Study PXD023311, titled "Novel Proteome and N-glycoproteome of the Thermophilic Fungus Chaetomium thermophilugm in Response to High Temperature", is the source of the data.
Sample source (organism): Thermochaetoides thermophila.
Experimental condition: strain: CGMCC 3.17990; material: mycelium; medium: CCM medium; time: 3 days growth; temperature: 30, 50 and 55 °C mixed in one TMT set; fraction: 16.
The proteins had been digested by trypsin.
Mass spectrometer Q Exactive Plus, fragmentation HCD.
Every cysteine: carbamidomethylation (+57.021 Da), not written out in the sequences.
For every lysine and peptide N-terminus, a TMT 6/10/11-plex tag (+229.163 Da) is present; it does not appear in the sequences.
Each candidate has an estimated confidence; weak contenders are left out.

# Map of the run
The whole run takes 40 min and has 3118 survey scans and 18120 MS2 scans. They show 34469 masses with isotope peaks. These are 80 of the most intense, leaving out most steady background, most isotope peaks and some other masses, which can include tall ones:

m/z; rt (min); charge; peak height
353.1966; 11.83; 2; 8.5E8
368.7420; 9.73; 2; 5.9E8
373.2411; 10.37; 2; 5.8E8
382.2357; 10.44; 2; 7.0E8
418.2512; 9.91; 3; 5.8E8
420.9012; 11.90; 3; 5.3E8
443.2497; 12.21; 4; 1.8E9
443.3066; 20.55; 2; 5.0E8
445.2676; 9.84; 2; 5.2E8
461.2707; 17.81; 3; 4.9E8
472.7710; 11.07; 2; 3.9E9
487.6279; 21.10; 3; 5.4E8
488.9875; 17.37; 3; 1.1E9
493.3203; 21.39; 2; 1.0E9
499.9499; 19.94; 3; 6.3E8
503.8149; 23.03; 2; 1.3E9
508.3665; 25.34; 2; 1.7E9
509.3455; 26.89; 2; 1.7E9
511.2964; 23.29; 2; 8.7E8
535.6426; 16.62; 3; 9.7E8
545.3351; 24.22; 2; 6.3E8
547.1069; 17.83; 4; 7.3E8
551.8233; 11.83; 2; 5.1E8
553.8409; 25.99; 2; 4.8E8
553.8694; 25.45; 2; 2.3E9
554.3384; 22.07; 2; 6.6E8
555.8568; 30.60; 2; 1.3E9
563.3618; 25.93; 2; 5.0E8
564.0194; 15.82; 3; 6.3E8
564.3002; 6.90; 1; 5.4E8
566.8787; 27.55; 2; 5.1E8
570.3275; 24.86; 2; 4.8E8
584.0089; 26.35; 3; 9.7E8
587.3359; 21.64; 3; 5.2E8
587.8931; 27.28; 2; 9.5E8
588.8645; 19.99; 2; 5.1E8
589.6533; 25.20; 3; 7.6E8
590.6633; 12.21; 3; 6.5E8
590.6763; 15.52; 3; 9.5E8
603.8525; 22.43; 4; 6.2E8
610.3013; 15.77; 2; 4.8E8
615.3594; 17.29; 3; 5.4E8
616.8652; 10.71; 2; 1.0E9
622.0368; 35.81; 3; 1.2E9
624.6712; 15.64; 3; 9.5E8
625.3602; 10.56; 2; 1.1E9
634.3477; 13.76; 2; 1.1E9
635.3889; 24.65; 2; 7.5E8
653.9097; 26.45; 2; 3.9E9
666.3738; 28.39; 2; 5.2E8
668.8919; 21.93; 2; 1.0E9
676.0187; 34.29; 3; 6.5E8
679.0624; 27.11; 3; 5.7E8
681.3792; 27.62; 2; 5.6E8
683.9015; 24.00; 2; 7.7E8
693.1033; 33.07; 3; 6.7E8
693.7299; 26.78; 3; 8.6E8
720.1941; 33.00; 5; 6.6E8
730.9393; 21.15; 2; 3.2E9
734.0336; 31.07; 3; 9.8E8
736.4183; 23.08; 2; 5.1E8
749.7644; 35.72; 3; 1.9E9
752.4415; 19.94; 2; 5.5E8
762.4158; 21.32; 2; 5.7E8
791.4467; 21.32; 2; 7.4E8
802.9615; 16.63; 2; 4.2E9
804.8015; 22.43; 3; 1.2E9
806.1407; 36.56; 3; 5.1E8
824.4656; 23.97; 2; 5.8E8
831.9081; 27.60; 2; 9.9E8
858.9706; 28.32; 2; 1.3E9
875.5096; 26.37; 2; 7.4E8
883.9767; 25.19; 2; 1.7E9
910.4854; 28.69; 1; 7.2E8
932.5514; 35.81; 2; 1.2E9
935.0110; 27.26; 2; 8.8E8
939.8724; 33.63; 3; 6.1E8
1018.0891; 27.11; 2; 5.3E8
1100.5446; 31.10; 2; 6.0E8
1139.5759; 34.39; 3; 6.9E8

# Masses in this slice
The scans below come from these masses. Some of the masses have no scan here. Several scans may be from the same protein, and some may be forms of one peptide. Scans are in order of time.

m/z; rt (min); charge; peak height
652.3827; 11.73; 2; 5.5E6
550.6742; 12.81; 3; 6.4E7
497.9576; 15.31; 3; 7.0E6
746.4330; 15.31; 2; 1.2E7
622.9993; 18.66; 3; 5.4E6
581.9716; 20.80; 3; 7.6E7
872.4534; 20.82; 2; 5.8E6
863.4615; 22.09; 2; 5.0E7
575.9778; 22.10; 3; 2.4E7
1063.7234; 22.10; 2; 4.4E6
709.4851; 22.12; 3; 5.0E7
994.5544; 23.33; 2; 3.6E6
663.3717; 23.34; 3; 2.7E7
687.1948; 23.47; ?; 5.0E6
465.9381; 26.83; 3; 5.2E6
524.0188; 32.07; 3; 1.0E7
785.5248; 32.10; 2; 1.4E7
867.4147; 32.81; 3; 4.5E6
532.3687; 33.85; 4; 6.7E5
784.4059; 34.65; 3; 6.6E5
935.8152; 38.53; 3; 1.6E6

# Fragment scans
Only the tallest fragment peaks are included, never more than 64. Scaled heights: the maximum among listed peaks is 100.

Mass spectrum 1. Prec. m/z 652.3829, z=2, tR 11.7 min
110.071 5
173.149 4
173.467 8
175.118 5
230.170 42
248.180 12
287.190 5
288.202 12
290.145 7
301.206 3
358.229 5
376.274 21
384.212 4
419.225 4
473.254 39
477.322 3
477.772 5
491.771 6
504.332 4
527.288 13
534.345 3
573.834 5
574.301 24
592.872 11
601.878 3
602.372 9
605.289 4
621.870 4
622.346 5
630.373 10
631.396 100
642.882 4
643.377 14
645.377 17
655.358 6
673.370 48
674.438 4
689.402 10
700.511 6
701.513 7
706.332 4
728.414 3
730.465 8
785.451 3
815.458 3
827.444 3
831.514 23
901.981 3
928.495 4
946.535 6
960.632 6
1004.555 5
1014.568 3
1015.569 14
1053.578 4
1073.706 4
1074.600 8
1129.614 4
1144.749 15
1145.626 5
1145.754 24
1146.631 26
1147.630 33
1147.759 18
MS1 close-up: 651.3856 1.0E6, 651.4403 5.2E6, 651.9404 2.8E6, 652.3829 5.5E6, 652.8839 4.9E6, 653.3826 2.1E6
Sequence: GADTVPGTK 99%
Protein: Amine oxidase domain-containing protein (CTHT_0057670, G0SCL6, Chaetomium thermophilum)
Fragment assignments: {"230.170": "cleaved tag", "287.190": "b1", "358.229": "b2", "376.274": "y1", "473.254": "b3", "477.322": "y2", "534.345": "y3", "574.301": "b4", "631.396": "y4", "643.377": "prec-H2O++", "645.377": "a5", "655.358": "b5-H2O", "673.370": "b5", "730.465": "y5", "827.444": "b7", "831.514": "y6", "928.495": "b8", "946.535": "y7"}

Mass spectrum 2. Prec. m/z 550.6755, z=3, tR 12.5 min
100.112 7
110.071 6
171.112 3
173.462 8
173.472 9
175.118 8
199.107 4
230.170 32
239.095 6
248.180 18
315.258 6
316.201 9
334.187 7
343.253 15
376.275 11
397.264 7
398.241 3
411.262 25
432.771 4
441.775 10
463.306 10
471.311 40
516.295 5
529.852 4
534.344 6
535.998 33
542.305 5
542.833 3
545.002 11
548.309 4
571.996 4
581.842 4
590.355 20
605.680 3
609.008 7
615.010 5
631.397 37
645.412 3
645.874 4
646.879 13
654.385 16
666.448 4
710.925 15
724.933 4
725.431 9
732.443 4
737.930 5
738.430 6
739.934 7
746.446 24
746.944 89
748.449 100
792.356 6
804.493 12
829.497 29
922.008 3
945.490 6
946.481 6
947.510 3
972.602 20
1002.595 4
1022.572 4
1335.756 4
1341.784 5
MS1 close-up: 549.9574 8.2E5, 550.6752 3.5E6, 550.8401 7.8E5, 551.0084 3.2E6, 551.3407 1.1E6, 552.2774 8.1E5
Sequence: LQPPRPTPASK 99%
Protein: Actin-related protein 4 (CTHT_0055020, G0SBW4, Chaetomium thermophilum)
Fragment assignments: {"230.170": "cleaved tag", "315.258": "a1", "316.201": "y4++", "343.253": "b1", "376.275": "y1", "411.262": "b5++", "463.306": "y2", "471.311": "b2", "534.344": "y3", "545.002": "prec-NH3+++", "581.842": "y9-NH3++", "590.355": "y9++", "631.397": "y4", "645.874": "y10-NH3++", "654.385": "y10++", "732.443": "y5", "804.493": "b5-NH3", "829.497": "y6", "1002.595": "b7-NH3"}

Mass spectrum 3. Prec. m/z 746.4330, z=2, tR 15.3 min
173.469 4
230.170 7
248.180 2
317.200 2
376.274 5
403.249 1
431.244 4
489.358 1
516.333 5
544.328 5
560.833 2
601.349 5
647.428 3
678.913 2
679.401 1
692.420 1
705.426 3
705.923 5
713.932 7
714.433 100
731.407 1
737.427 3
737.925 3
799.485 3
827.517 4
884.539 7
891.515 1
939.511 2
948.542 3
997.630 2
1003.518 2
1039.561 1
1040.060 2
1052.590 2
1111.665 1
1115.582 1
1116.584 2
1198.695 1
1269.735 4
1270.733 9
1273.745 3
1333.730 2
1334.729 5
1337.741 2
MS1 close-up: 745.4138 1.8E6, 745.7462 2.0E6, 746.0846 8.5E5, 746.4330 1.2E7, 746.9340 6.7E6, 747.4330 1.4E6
Sequence: SNLGPM(ox)GTIK 99%
Protein: T-complex protein 1 subunit zeta (CTHT_0019120, G0S2Z9, Chaetomium thermophilum)
Fragment assignments: {"230.170": "cleaved tag", "317.200": "b1", "376.274": "y1", "403.249": "a2", "431.244": "b2", "489.358": "y2", "516.333": "a3", "544.328": "b3", "601.349": "b4", "647.428": "y4", "714.433": "prec-CH4SO++", "737.427": "prec-H2O++", "737.925": "prec-NH3++", "827.517": "y6-CH4SO", "884.539": "y7-CH4SO", "891.515": "y6", "939.511": "b8-CH4SO", "948.542": "y7", "1052.590": "b9-CH4SO", "1111.665": "y9-CH4SO", "1116.584": "b9"}

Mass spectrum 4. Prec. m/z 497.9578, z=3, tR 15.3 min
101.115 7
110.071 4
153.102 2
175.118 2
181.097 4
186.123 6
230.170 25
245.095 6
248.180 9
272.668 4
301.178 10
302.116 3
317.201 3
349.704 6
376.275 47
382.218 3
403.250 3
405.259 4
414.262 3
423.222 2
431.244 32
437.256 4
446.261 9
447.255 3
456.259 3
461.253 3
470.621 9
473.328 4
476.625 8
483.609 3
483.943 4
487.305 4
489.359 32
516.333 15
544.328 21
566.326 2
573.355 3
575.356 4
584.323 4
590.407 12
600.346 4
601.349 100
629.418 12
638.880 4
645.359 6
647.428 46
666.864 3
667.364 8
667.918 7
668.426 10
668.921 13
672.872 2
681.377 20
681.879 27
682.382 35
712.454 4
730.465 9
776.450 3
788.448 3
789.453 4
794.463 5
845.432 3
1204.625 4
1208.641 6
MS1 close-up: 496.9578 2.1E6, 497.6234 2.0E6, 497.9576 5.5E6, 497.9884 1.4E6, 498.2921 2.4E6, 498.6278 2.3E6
The same neutral mass as scan 3, in a different charge state and at about the same time. Recurring here: that scan's b1, b2, b3, b4, y1, y2 and y4.
Sequence: SNLGPM(ox)GTIK 99%
Protein: T-complex protein 1 subunit zeta (CTHT_0019120, G0S2Z9, Chaetomium thermophilum)
Fragment assignments: {"230.170": "cleaved tag", "245.095": "internal PM(ox)", "302.116": "internal GPM(ox)", "317.201": "b1", "376.275": "y1", "403.250": "a2", "414.262": "y6-CH4SO++", "431.244": "b2", "437.256": "y6-H2O++", "446.261": "y6++", "476.625": "prec-CH4SO+++", "489.359": "y2", "516.333": "a3", "544.328": "b3", "573.355": "a4", "584.323": "b4-NH3", "590.407": "y3", "601.349": "b4", "629.418": "y4-H2O", "647.428": "y4", "681.377": "b5-NH3", "730.465": "y5-CH4SO", "776.450": "y5-H2O", "794.463": "y5", "845.432": "b6"}

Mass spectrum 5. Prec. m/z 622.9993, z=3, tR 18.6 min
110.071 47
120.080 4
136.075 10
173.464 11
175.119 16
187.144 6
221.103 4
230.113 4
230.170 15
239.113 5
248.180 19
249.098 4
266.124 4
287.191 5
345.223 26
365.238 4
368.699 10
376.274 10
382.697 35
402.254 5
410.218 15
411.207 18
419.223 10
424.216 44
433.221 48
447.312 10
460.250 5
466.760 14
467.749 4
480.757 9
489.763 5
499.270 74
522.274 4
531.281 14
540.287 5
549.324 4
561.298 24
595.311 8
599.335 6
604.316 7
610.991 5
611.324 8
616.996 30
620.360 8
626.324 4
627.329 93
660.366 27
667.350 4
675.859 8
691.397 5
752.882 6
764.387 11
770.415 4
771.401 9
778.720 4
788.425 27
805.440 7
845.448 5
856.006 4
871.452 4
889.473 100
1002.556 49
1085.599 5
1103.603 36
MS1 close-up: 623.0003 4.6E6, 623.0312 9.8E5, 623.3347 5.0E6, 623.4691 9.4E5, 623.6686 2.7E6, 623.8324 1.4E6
Sequence: GPN(deam)QHTITQVTDAVR 98%
Protein: T-complex protein 1 subunit zeta (CTHT_0019120, G0S2Z9, Chaetomium thermophilum)
Fragment assignments: {"110.071": "imm. H", "175.119": "y1", "221.103": "internal HT-H2O", "230.113": "internal TQ", "230.170": "cleaved tag", "239.113": "internal HT", "266.124": "internal QH", "287.191": "b1", "345.223": "y3", "382.697": "b5++", "424.216": "b6-H2O++", "433.221": "b6++", "460.250": "y4", "480.757": "b7-H2O++", "489.763": "b7++", "499.270": "b3", "531.281": "b8-H2O++", "540.287": "b8++", "561.298": "y5", "595.311": "b9-H2O++", "599.335": "a4", "604.316": "b9++", "616.996": "prec-H2O+++", "627.329": "b4", "660.366": "y6", "675.859": "y12-H2O++", "752.882": "b12-H2O++", "764.387": "b5", "770.415": "y7-H2O", "771.401": "y7-NH3", "788.425": "y7", "889.473": "y8", "1002.556": "y9", "1085.599": "y10-H2O", "1103.603": "y10"}

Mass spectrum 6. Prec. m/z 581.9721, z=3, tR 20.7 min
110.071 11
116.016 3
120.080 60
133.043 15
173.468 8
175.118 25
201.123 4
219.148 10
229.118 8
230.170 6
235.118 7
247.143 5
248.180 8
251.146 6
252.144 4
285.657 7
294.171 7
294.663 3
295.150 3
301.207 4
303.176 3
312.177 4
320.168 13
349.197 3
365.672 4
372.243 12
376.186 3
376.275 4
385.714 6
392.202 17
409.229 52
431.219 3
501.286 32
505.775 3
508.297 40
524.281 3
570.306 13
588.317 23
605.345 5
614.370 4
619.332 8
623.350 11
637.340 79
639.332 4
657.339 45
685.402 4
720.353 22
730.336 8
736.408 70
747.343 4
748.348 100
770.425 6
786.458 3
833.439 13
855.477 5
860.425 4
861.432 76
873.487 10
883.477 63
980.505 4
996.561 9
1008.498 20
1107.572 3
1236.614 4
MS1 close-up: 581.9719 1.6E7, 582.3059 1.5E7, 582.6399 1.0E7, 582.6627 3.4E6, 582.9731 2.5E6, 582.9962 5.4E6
Sequence: AAESCLFVEVPHR 99%
Protein: Eukaryotic translation initiation factor 3 subunit F (CTHT_0051990, G0SDJ3, Chaetomium thermophilum)
Fragment assignments: {"110.071": "imm. H", "120.080": "imm. F", "133.043": "imm. C(cam)", "175.118": "y1", "201.123": "internal VE-CO", "219.148": "internal FV-CO", "229.118": "internal VE", "230.170": "cleaved tag", "235.118": "internal PH", "247.143": "internal FV", "295.150": "y2-NH3", "301.207": "b1", "312.177": "y2", "372.243": "b2", "376.186": "internal FVE", "392.202": "y3-NH3", "409.229": "y3", "501.286": "b3", "508.297": "y4", "570.306": "b4-H2O", "588.317": "b4", "619.332": "y5-H2O", "637.340": "y5", "720.353": "a5", "730.336": "b5-H2O", "736.408": "y6", "748.348": "b5", "833.439": "a6", "861.432": "b6", "883.477": "y7", "980.505": "a7", "996.561": "y8", "1008.498": "b7", "1107.572": "b8", "1236.614": "b9"}

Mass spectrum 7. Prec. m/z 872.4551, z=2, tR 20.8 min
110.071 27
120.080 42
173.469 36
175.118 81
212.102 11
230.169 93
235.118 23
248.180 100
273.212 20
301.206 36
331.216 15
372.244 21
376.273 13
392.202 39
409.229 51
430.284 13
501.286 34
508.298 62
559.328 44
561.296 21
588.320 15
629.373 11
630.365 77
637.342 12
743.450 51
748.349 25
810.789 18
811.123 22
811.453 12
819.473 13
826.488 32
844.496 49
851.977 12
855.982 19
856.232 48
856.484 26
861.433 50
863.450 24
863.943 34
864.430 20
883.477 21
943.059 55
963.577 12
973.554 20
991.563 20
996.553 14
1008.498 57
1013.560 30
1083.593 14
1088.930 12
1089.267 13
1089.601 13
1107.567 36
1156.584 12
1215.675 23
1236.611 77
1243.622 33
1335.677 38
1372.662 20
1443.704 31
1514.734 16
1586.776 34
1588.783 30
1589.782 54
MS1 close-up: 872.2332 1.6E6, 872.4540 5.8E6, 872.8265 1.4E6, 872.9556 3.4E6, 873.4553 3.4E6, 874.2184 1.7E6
The same neutral mass as scan 6, in a different charge state and at about the same time. Shared peaks include that scan's b8, b9, y1, y3, y4, y5, y7 and y8.
Sequence: AAESCLFVEVPHR 99%
Protein: Eukaryotic translation initiation factor 3 subunit F (CTHT_0051990, G0SDJ3, Chaetomium thermophilum)
Fragment assignments: {"110.071": "imm. H", "120.080": "imm. F", "175.118": "y1", "230.169": "cleaved tag", "235.118": "internal PH", "273.212": "a1", "301.206": "b1", "372.244": "b2", "392.202": "y3-NH3", "409.229": "y3", "501.286": "b3", "508.298": "y4", "588.320": "b4", "637.342": "y5", "748.349": "b5", "861.433": "b6", "863.450": "prec-H2O++", "863.943": "prec-NH3++", "883.477": "y7", "996.553": "y8", "1008.498": "b7", "1107.567": "b8", "1156.584": "y9", "1236.611": "b9", "1243.622": "y10", "1335.677": "b10", "1372.662": "y11", "1443.704": "y12"}

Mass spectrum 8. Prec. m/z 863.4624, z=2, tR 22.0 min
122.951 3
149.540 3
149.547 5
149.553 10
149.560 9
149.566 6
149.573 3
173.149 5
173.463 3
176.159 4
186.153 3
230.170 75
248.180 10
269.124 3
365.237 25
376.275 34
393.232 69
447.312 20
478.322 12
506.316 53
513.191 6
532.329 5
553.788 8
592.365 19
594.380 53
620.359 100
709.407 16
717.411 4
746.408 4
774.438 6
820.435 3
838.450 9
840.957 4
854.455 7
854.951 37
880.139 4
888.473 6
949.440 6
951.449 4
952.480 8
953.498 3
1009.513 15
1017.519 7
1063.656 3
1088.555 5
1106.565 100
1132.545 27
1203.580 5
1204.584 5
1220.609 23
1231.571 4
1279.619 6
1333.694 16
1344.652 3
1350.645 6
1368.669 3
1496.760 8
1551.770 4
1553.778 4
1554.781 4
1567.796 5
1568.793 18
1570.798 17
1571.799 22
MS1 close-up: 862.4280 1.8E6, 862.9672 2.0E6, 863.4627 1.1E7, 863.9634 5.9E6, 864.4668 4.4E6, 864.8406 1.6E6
Sequence: YLNPGNEDFAK 99%
Protein: Actin-related protein 4 (CTHT_0055020, G0SBW4, Chaetomium thermophilum)
Fragment assignments: {"230.170": "cleaved tag", "269.124": "internal NPG", "365.237": "a1", "376.275": "y1", "393.232": "b1", "447.312": "y2", "478.322": "a2", "506.316": "b2", "513.191": "internal PGNED", "553.788": "y8++", "592.365": "a3", "594.380": "y3", "620.359": "b3", "709.407": "y4", "717.411": "b4", "774.438": "b5", "820.435": "y5-H2O", "838.450": "y5", "854.455": "prec-H2O++", "854.951": "prec-NH3++", "888.473": "b6", "1009.513": "y7", "1017.519": "b7", "1088.555": "y8-H2O", "1106.565": "y8", "1132.545": "b8", "1203.580": "y9-NH3", "1204.584": "y9-NH3 isotope", "1220.609": "y9", "1279.619": "b9", "1333.694": "y10", "1350.645": "b10"}

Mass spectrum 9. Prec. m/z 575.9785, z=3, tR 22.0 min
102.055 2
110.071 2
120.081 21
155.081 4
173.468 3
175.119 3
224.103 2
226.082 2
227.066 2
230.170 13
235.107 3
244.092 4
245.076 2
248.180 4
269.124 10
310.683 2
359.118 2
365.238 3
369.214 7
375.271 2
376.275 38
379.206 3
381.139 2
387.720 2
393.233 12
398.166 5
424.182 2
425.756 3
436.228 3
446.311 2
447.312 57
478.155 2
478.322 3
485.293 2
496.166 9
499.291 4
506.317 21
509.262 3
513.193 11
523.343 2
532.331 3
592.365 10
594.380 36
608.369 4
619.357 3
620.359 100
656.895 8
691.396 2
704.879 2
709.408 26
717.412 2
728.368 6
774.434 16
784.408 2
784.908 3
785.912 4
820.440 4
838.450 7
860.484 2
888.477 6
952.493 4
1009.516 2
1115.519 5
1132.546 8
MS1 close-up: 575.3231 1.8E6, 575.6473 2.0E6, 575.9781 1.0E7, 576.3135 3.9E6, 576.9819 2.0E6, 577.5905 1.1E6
The same neutral mass as scan 8, at another charge and at about the same time. Shared peaks include scan 8's b6, b8, y1, y2, y3, y4, y5 and y7.
Sequence: YLNPGNEDFAK 99%
Protein: Actin-related protein 4 (CTHT_0055020, G0SBW4, Chaetomium thermophilum)
Fragment assignments: {"102.055": "imm. E", "120.081": "imm. F", "155.081": "internal PG", "226.082": "internal NE-H2O", "227.066": "internal ED-H2O", "230.170": "cleaved tag", "244.092": "internal NE", "245.076": "internal ED", "269.124": "internal NPG", "359.118": "internal NED", "365.238": "a1", "376.275": "y1", "393.233": "b1", "398.166": "internal PGNE", "447.312": "y2", "478.322": "a2", "506.317": "b2", "513.193": "internal PGNED", "592.365": "a3", "594.380": "y3", "620.359": "b3", "691.396": "y4-H2O", "709.408": "y4", "717.412": "b4", "774.434": "b5", "820.440": "y5-H2O", "838.450": "y5", "860.484": "a6", "888.477": "b6", "952.493": "y6", "1009.516": "y7", "1115.519": "b8-NH3", "1132.546": "b8"}

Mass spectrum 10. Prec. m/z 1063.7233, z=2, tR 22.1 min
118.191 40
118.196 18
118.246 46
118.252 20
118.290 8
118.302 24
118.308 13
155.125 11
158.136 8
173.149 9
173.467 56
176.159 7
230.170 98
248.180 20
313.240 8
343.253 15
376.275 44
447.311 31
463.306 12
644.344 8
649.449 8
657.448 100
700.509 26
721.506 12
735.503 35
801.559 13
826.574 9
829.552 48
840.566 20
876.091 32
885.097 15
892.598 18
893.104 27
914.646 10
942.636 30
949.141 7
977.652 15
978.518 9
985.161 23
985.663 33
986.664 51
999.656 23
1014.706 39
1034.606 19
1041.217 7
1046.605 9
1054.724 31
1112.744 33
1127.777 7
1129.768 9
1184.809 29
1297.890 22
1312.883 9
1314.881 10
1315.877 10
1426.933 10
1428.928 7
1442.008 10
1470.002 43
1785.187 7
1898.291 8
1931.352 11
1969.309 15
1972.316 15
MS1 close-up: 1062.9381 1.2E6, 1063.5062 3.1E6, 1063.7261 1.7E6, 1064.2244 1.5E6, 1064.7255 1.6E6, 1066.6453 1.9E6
Sequence: LKELGIKPLAK 99%
Protein: acetyl-CoA C-acetyltransferase (CTHT_0054890, G0SBV1, Chaetomium thermophilum)
Fragment assignments: {"230.170": "cleaved tag", "343.253": "b1", "376.275": "y1", "447.311": "y2", "649.449": "y8++", "657.448": "y4", "700.509": "b2", "735.503": "b7++", "801.559": "a3", "829.552": "b3", "840.566": "b9++", "876.091": "b10++", "892.598": "y10++", "893.104": "y10++ isotope", "914.646": "a4", "942.636": "b4", "999.656": "b5", "1014.706": "y5", "1054.724": "prec-H2O++", "1112.744": "b6", "1127.777": "y6", "1184.809": "y7", "1297.890": "y8", "1426.933": "y9", "1442.008": "a7", "1470.002": "b7"}

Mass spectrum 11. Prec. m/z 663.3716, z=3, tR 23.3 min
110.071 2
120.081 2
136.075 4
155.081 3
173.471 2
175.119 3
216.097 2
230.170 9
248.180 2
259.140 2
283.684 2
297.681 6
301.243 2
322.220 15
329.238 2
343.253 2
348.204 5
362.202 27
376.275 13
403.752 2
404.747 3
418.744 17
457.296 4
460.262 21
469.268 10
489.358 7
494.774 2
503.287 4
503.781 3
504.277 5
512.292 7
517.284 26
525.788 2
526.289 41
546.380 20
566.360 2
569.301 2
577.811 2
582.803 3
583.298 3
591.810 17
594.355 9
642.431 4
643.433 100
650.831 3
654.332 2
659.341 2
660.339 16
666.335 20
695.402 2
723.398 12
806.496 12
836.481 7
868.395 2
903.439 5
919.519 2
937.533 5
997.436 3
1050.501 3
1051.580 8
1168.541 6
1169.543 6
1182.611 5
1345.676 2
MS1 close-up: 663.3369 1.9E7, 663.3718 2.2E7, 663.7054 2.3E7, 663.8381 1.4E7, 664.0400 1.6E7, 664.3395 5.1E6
Sequence: LNHELTNMYPGLK 99%
Protein: Actin-related protein 4 (CTHT_0055020, G0SBW4, Chaetomium thermophilum)
Fragment assignments: {"110.071": "imm. H", "136.075": "imm. Y", "155.081": "internal PG", "216.097": "internal TN", "230.170": "cleaved tag", "297.681": "b3++", "322.220": "y4++", "343.253": "b1", "362.202": "b4++", "376.275": "y1", "403.752": "y5++", "418.744": "b5++", "457.296": "b2", "460.262": "b6-H2O++", "469.268": "b6++", "489.358": "y2", "517.284": "b7-H2O++", "526.289": "b7++", "546.380": "y3", "566.360": "a3", "582.803": "b8-H2O++", "583.298": "b8-NH3++", "591.810": "b8++", "594.355": "b3", "643.433": "y4", "695.402": "a4", "723.398": "b4", "806.496": "y5", "836.481": "b5", "919.519": "b6-H2O", "937.533": "b6", "1051.580": "b7", "1182.611": "b8", "1345.676": "b9"}
Another precursor seems to contribute: VESDWGFTR, charge 2, m/z 663.34; its peaks: y1 175.119, b4 660.339, y5 666.335, y7 868.395, b6 903.439, y8 997.436, b7 1050.501

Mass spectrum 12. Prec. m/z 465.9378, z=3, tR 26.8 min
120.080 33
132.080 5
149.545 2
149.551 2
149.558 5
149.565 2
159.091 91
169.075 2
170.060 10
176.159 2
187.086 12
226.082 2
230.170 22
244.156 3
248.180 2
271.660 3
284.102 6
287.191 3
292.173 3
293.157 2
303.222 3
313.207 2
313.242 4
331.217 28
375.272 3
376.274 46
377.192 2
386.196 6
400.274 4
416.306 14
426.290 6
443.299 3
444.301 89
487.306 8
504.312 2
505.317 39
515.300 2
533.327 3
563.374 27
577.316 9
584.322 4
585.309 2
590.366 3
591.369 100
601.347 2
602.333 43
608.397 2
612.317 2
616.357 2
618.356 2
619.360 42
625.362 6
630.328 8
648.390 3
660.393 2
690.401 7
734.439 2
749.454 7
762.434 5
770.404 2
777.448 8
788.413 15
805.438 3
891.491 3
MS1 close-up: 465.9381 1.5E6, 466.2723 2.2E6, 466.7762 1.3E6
Sequence: TLFWNEK 99%
Protein: Cytochrome c oxidase subunit 13, mitochondrial (CTHT_0011870, G0S103, Chaetomium thermophilum)
Fragment assignments: {"120.080": "imm. F", "159.091": "imm. W", "230.170": "cleaved tag", "244.156": "y2-H2O++", "303.222": "a1", "331.217": "b1", "376.274": "y1", "416.306": "a2", "426.290": "b2-H2O", "444.301": "b2", "487.306": "y2-H2O", "505.317": "y2", "563.374": "a3", "591.369": "b3", "601.347": "y3-H2O", "602.333": "y3-NH3", "619.360": "y3", "749.454": "a4", "777.448": "b4", "788.413": "y4-NH3", "805.438": "y4", "891.491": "b5"}

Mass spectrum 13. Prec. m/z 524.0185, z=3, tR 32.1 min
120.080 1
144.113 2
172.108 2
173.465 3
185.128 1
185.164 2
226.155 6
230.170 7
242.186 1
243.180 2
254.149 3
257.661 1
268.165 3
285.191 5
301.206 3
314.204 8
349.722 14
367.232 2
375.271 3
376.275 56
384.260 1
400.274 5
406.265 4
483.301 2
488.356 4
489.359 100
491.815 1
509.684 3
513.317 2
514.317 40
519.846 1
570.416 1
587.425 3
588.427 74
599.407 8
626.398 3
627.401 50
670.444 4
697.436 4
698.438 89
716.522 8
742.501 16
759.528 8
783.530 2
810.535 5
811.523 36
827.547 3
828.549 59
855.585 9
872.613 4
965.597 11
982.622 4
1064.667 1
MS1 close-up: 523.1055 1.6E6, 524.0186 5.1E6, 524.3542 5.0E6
Sequence: NGILALRRAK 85%; else other 15%
Protein: T-complex protein 1 subunit zeta (CTHT_0019120, G0S2Z9, Chaetomium thermophilum)
Fragment assignments: {"185.128": "internal LA", "230.170": "cleaved tag", "376.275": "y1", "514.317": "b3", "599.407": "a4", "627.401": "b4", "670.444": "a5", "698.438": "b5", "783.530": "a6", "811.523": "b6"}

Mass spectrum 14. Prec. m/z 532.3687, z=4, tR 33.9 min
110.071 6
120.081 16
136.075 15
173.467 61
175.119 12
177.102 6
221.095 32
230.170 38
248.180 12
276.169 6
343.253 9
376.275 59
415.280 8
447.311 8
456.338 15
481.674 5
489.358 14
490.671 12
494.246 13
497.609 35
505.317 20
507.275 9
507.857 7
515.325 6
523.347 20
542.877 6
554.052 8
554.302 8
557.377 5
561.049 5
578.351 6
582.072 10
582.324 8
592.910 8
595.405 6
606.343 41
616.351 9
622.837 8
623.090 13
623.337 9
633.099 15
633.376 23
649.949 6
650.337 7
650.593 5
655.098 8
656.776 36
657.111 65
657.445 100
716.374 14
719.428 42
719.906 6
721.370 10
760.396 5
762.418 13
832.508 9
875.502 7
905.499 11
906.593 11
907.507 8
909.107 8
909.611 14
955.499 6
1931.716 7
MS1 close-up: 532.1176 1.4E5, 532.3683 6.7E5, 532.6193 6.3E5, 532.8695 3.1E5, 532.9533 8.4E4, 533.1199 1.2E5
The same neutral mass as scan 10, at another charge, but 12 min later. Shared peaks include that scan's b1, y1, y2 and y4.
Sequence: LKELGIKPLAK 90%
Protein: acetyl-CoA C-acetyltransferase (CTHT_0054890, G0SBV1, Chaetomium thermophilum)
Fragment assignments: {"230.170": "cleaved tag", "343.253": "b1", "376.275": "y1", "415.280": "b3++", "447.311": "y2", "490.671": "b7+++", "507.857": "y5++", "592.910": "y7++", "595.405": "y10+++", "657.445": "y4"}

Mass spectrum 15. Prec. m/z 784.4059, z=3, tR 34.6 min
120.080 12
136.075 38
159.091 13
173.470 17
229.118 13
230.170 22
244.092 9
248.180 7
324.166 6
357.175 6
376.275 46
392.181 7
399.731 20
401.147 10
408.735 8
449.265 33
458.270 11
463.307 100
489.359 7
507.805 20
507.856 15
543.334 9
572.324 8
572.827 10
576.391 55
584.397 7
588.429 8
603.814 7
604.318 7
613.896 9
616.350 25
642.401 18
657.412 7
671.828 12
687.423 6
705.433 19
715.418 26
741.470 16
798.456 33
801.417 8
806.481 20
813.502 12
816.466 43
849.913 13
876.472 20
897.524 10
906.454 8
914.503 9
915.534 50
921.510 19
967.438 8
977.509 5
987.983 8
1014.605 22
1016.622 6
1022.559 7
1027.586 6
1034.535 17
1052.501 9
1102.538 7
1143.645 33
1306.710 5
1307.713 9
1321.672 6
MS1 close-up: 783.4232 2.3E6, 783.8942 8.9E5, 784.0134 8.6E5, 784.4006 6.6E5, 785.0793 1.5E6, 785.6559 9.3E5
Sequence: AIEVVM(ox)ENWGTPAFWLSR 90%
Protein: Actin-related protein 4 (CTHT_0055020, G0SBW4, Chaetomium thermophilum)
Fragment assignments: {"120.080": "imm. F", "159.091": "imm. W", "230.170": "cleaved tag", "543.334": "b3", "642.401": "b4", "741.470": "b5", "876.472": "y7", "977.509": "y8", "1034.535": "y9"}

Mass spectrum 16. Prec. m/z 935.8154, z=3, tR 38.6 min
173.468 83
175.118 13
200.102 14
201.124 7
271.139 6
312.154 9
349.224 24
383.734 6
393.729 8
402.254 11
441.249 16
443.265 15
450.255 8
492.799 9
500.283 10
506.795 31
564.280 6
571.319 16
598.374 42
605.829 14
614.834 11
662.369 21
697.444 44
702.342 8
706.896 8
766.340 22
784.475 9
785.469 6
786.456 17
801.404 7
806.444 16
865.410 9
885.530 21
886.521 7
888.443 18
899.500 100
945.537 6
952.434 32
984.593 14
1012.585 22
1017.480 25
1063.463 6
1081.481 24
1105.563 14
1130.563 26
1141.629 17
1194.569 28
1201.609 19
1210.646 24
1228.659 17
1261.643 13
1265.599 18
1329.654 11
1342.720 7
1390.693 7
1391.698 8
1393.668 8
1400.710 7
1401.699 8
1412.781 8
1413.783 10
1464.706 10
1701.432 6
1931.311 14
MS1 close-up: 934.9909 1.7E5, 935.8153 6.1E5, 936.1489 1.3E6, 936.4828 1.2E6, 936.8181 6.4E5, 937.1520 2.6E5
Sequence: TAPVVSDIESLAQALESVSDM(ox)LER 99%
Protein: Eukaryotic translation initiation factor 3 subunit F (CTHT_0051990, G0SDJ3, Chaetomium thermophilum)
Fragment assignments: {"175.118": "y1", "200.102": "internal AQ", "201.124": "internal SL", "271.139": "internal AQA", "402.254": "b2", "500.283": "y4-CH4SO", "564.280": "y4", "598.374": "b4", "697.444": "b5", "702.342": "y6-CH4SO", "766.340": "y6", "784.475": "b6", "801.404": "y7-CH4SO", "865.410": "y7", "888.443": "y8-CH4SO", "899.500": "b7", "952.434": "y8", "984.593": "a8", "1012.585": "b8", "1017.480": "y9-CH4SO", "1063.463": "y9-H2O", "1081.481": "y9", "1130.563": "y10-CH4SO", "1141.629": "b9", "1194.569": "y10", "1201.609": "y11-CH4SO", "1210.646": "b10-H2O", "1228.659": "b10", "1265.599": "y11", "1329.654": "y12-CH4SO", "1393.668": "y12", "1412.781": "b12", "1413.783": "b12 isotope", "1464.706": "y13"}

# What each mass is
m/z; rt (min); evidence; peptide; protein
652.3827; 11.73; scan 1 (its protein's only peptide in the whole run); GADTVPGTK; Amine oxidase domain-containing protein (G0SCL6) (rests on one peptide)
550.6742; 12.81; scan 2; LQPPRPTPASK; Actin-related protein 4 (G0SBW4)
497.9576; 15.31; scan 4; SNLGPM(ox)GTIK; T-complex protein 1 subunit zeta (G0S2Z9)
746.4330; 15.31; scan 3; SNLGPM(ox)GTIK; T-complex protein 1 subunit zeta (G0S2Z9)
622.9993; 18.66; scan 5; GPN(deam)QHTITQVTDAVR; T-complex protein 1 subunit zeta (G0S2Z9)
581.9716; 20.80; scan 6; AAESCLFVEVPHR; Eukaryotic translation initiation factor 3 subunit F (G0SDJ3)
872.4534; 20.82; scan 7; AAESCLFVEVPHR; Eukaryotic translation initiation factor 3 subunit F (G0SDJ3)
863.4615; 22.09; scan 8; YLNPGNEDFAK; Actin-related protein 4 (G0SBW4)
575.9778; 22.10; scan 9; YLNPGNEDFAK; Actin-related protein 4 (G0SBW4)
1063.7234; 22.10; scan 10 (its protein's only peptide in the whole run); LKELGIKPLAK; acetyl-CoA C-acetyltransferase (G0SBV1) (rests on one peptide)
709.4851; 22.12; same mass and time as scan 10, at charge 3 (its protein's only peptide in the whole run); LKELGIKPLAK; acetyl-CoA C-acetyltransferase (G0SBV1) (rests on one peptide)
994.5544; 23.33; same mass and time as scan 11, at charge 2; LNHELTNMYPGLK; Actin-related protein 4 (G0SBW4)
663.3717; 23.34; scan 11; LNHELTNMYPGLK; Actin-related protein 4 (G0SBW4)
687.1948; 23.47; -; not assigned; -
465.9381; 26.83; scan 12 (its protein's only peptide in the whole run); TLFWNEK; Cytochrome c oxidase subunit 13, mitochondrial (G0S103) (rests on one peptide)
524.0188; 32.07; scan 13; NGILALRRAK; T-complex protein 1 subunit zeta (G0S2Z9)
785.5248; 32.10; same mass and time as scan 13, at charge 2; NGILALRRAK; T-complex protein 1 subunit zeta (G0S2Z9)
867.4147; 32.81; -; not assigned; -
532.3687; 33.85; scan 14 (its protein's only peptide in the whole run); LKELGIKPLAK; acetyl-CoA C-acetyltransferase (G0SBV1) (rests on one peptide)
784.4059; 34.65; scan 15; AIEVVM(ox)ENWGTPAFWLSR; Actin-related protein 4 (G0SBW4)
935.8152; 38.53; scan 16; TAPVVSDIESLAQALESVSDM(ox)LER; Eukaryotic translation initiation factor 3 subunit F (G0SDJ3)

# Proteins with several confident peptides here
- Scans 2, 8, 9, 11 and 15: 4 peptides of Actin-related protein 4 (CTHT_0055020, G0SBW4, Chaetomium thermophilum). These scans cover residues 101-111, 162-179, 304-314 and 404-416 of its 468 residues.
- Scans 3, 4, 5 and 13: 3 peptides of T-complex protein 1 subunit zeta (CTHT_0019120, G0S2Z9, Chaetomium thermophilum). These scans cover residues 36-45, 309-318 and 379-393 of its 546 residues.
- Scans 6, 7 and 16: 2 peptides of Eukaryotic translation initiation factor 3 subunit F (CTHT_0051990, G0SDJ3, Chaetomium thermophilum). These scans cover residues 176-188 and 212-235 of its 384 residues.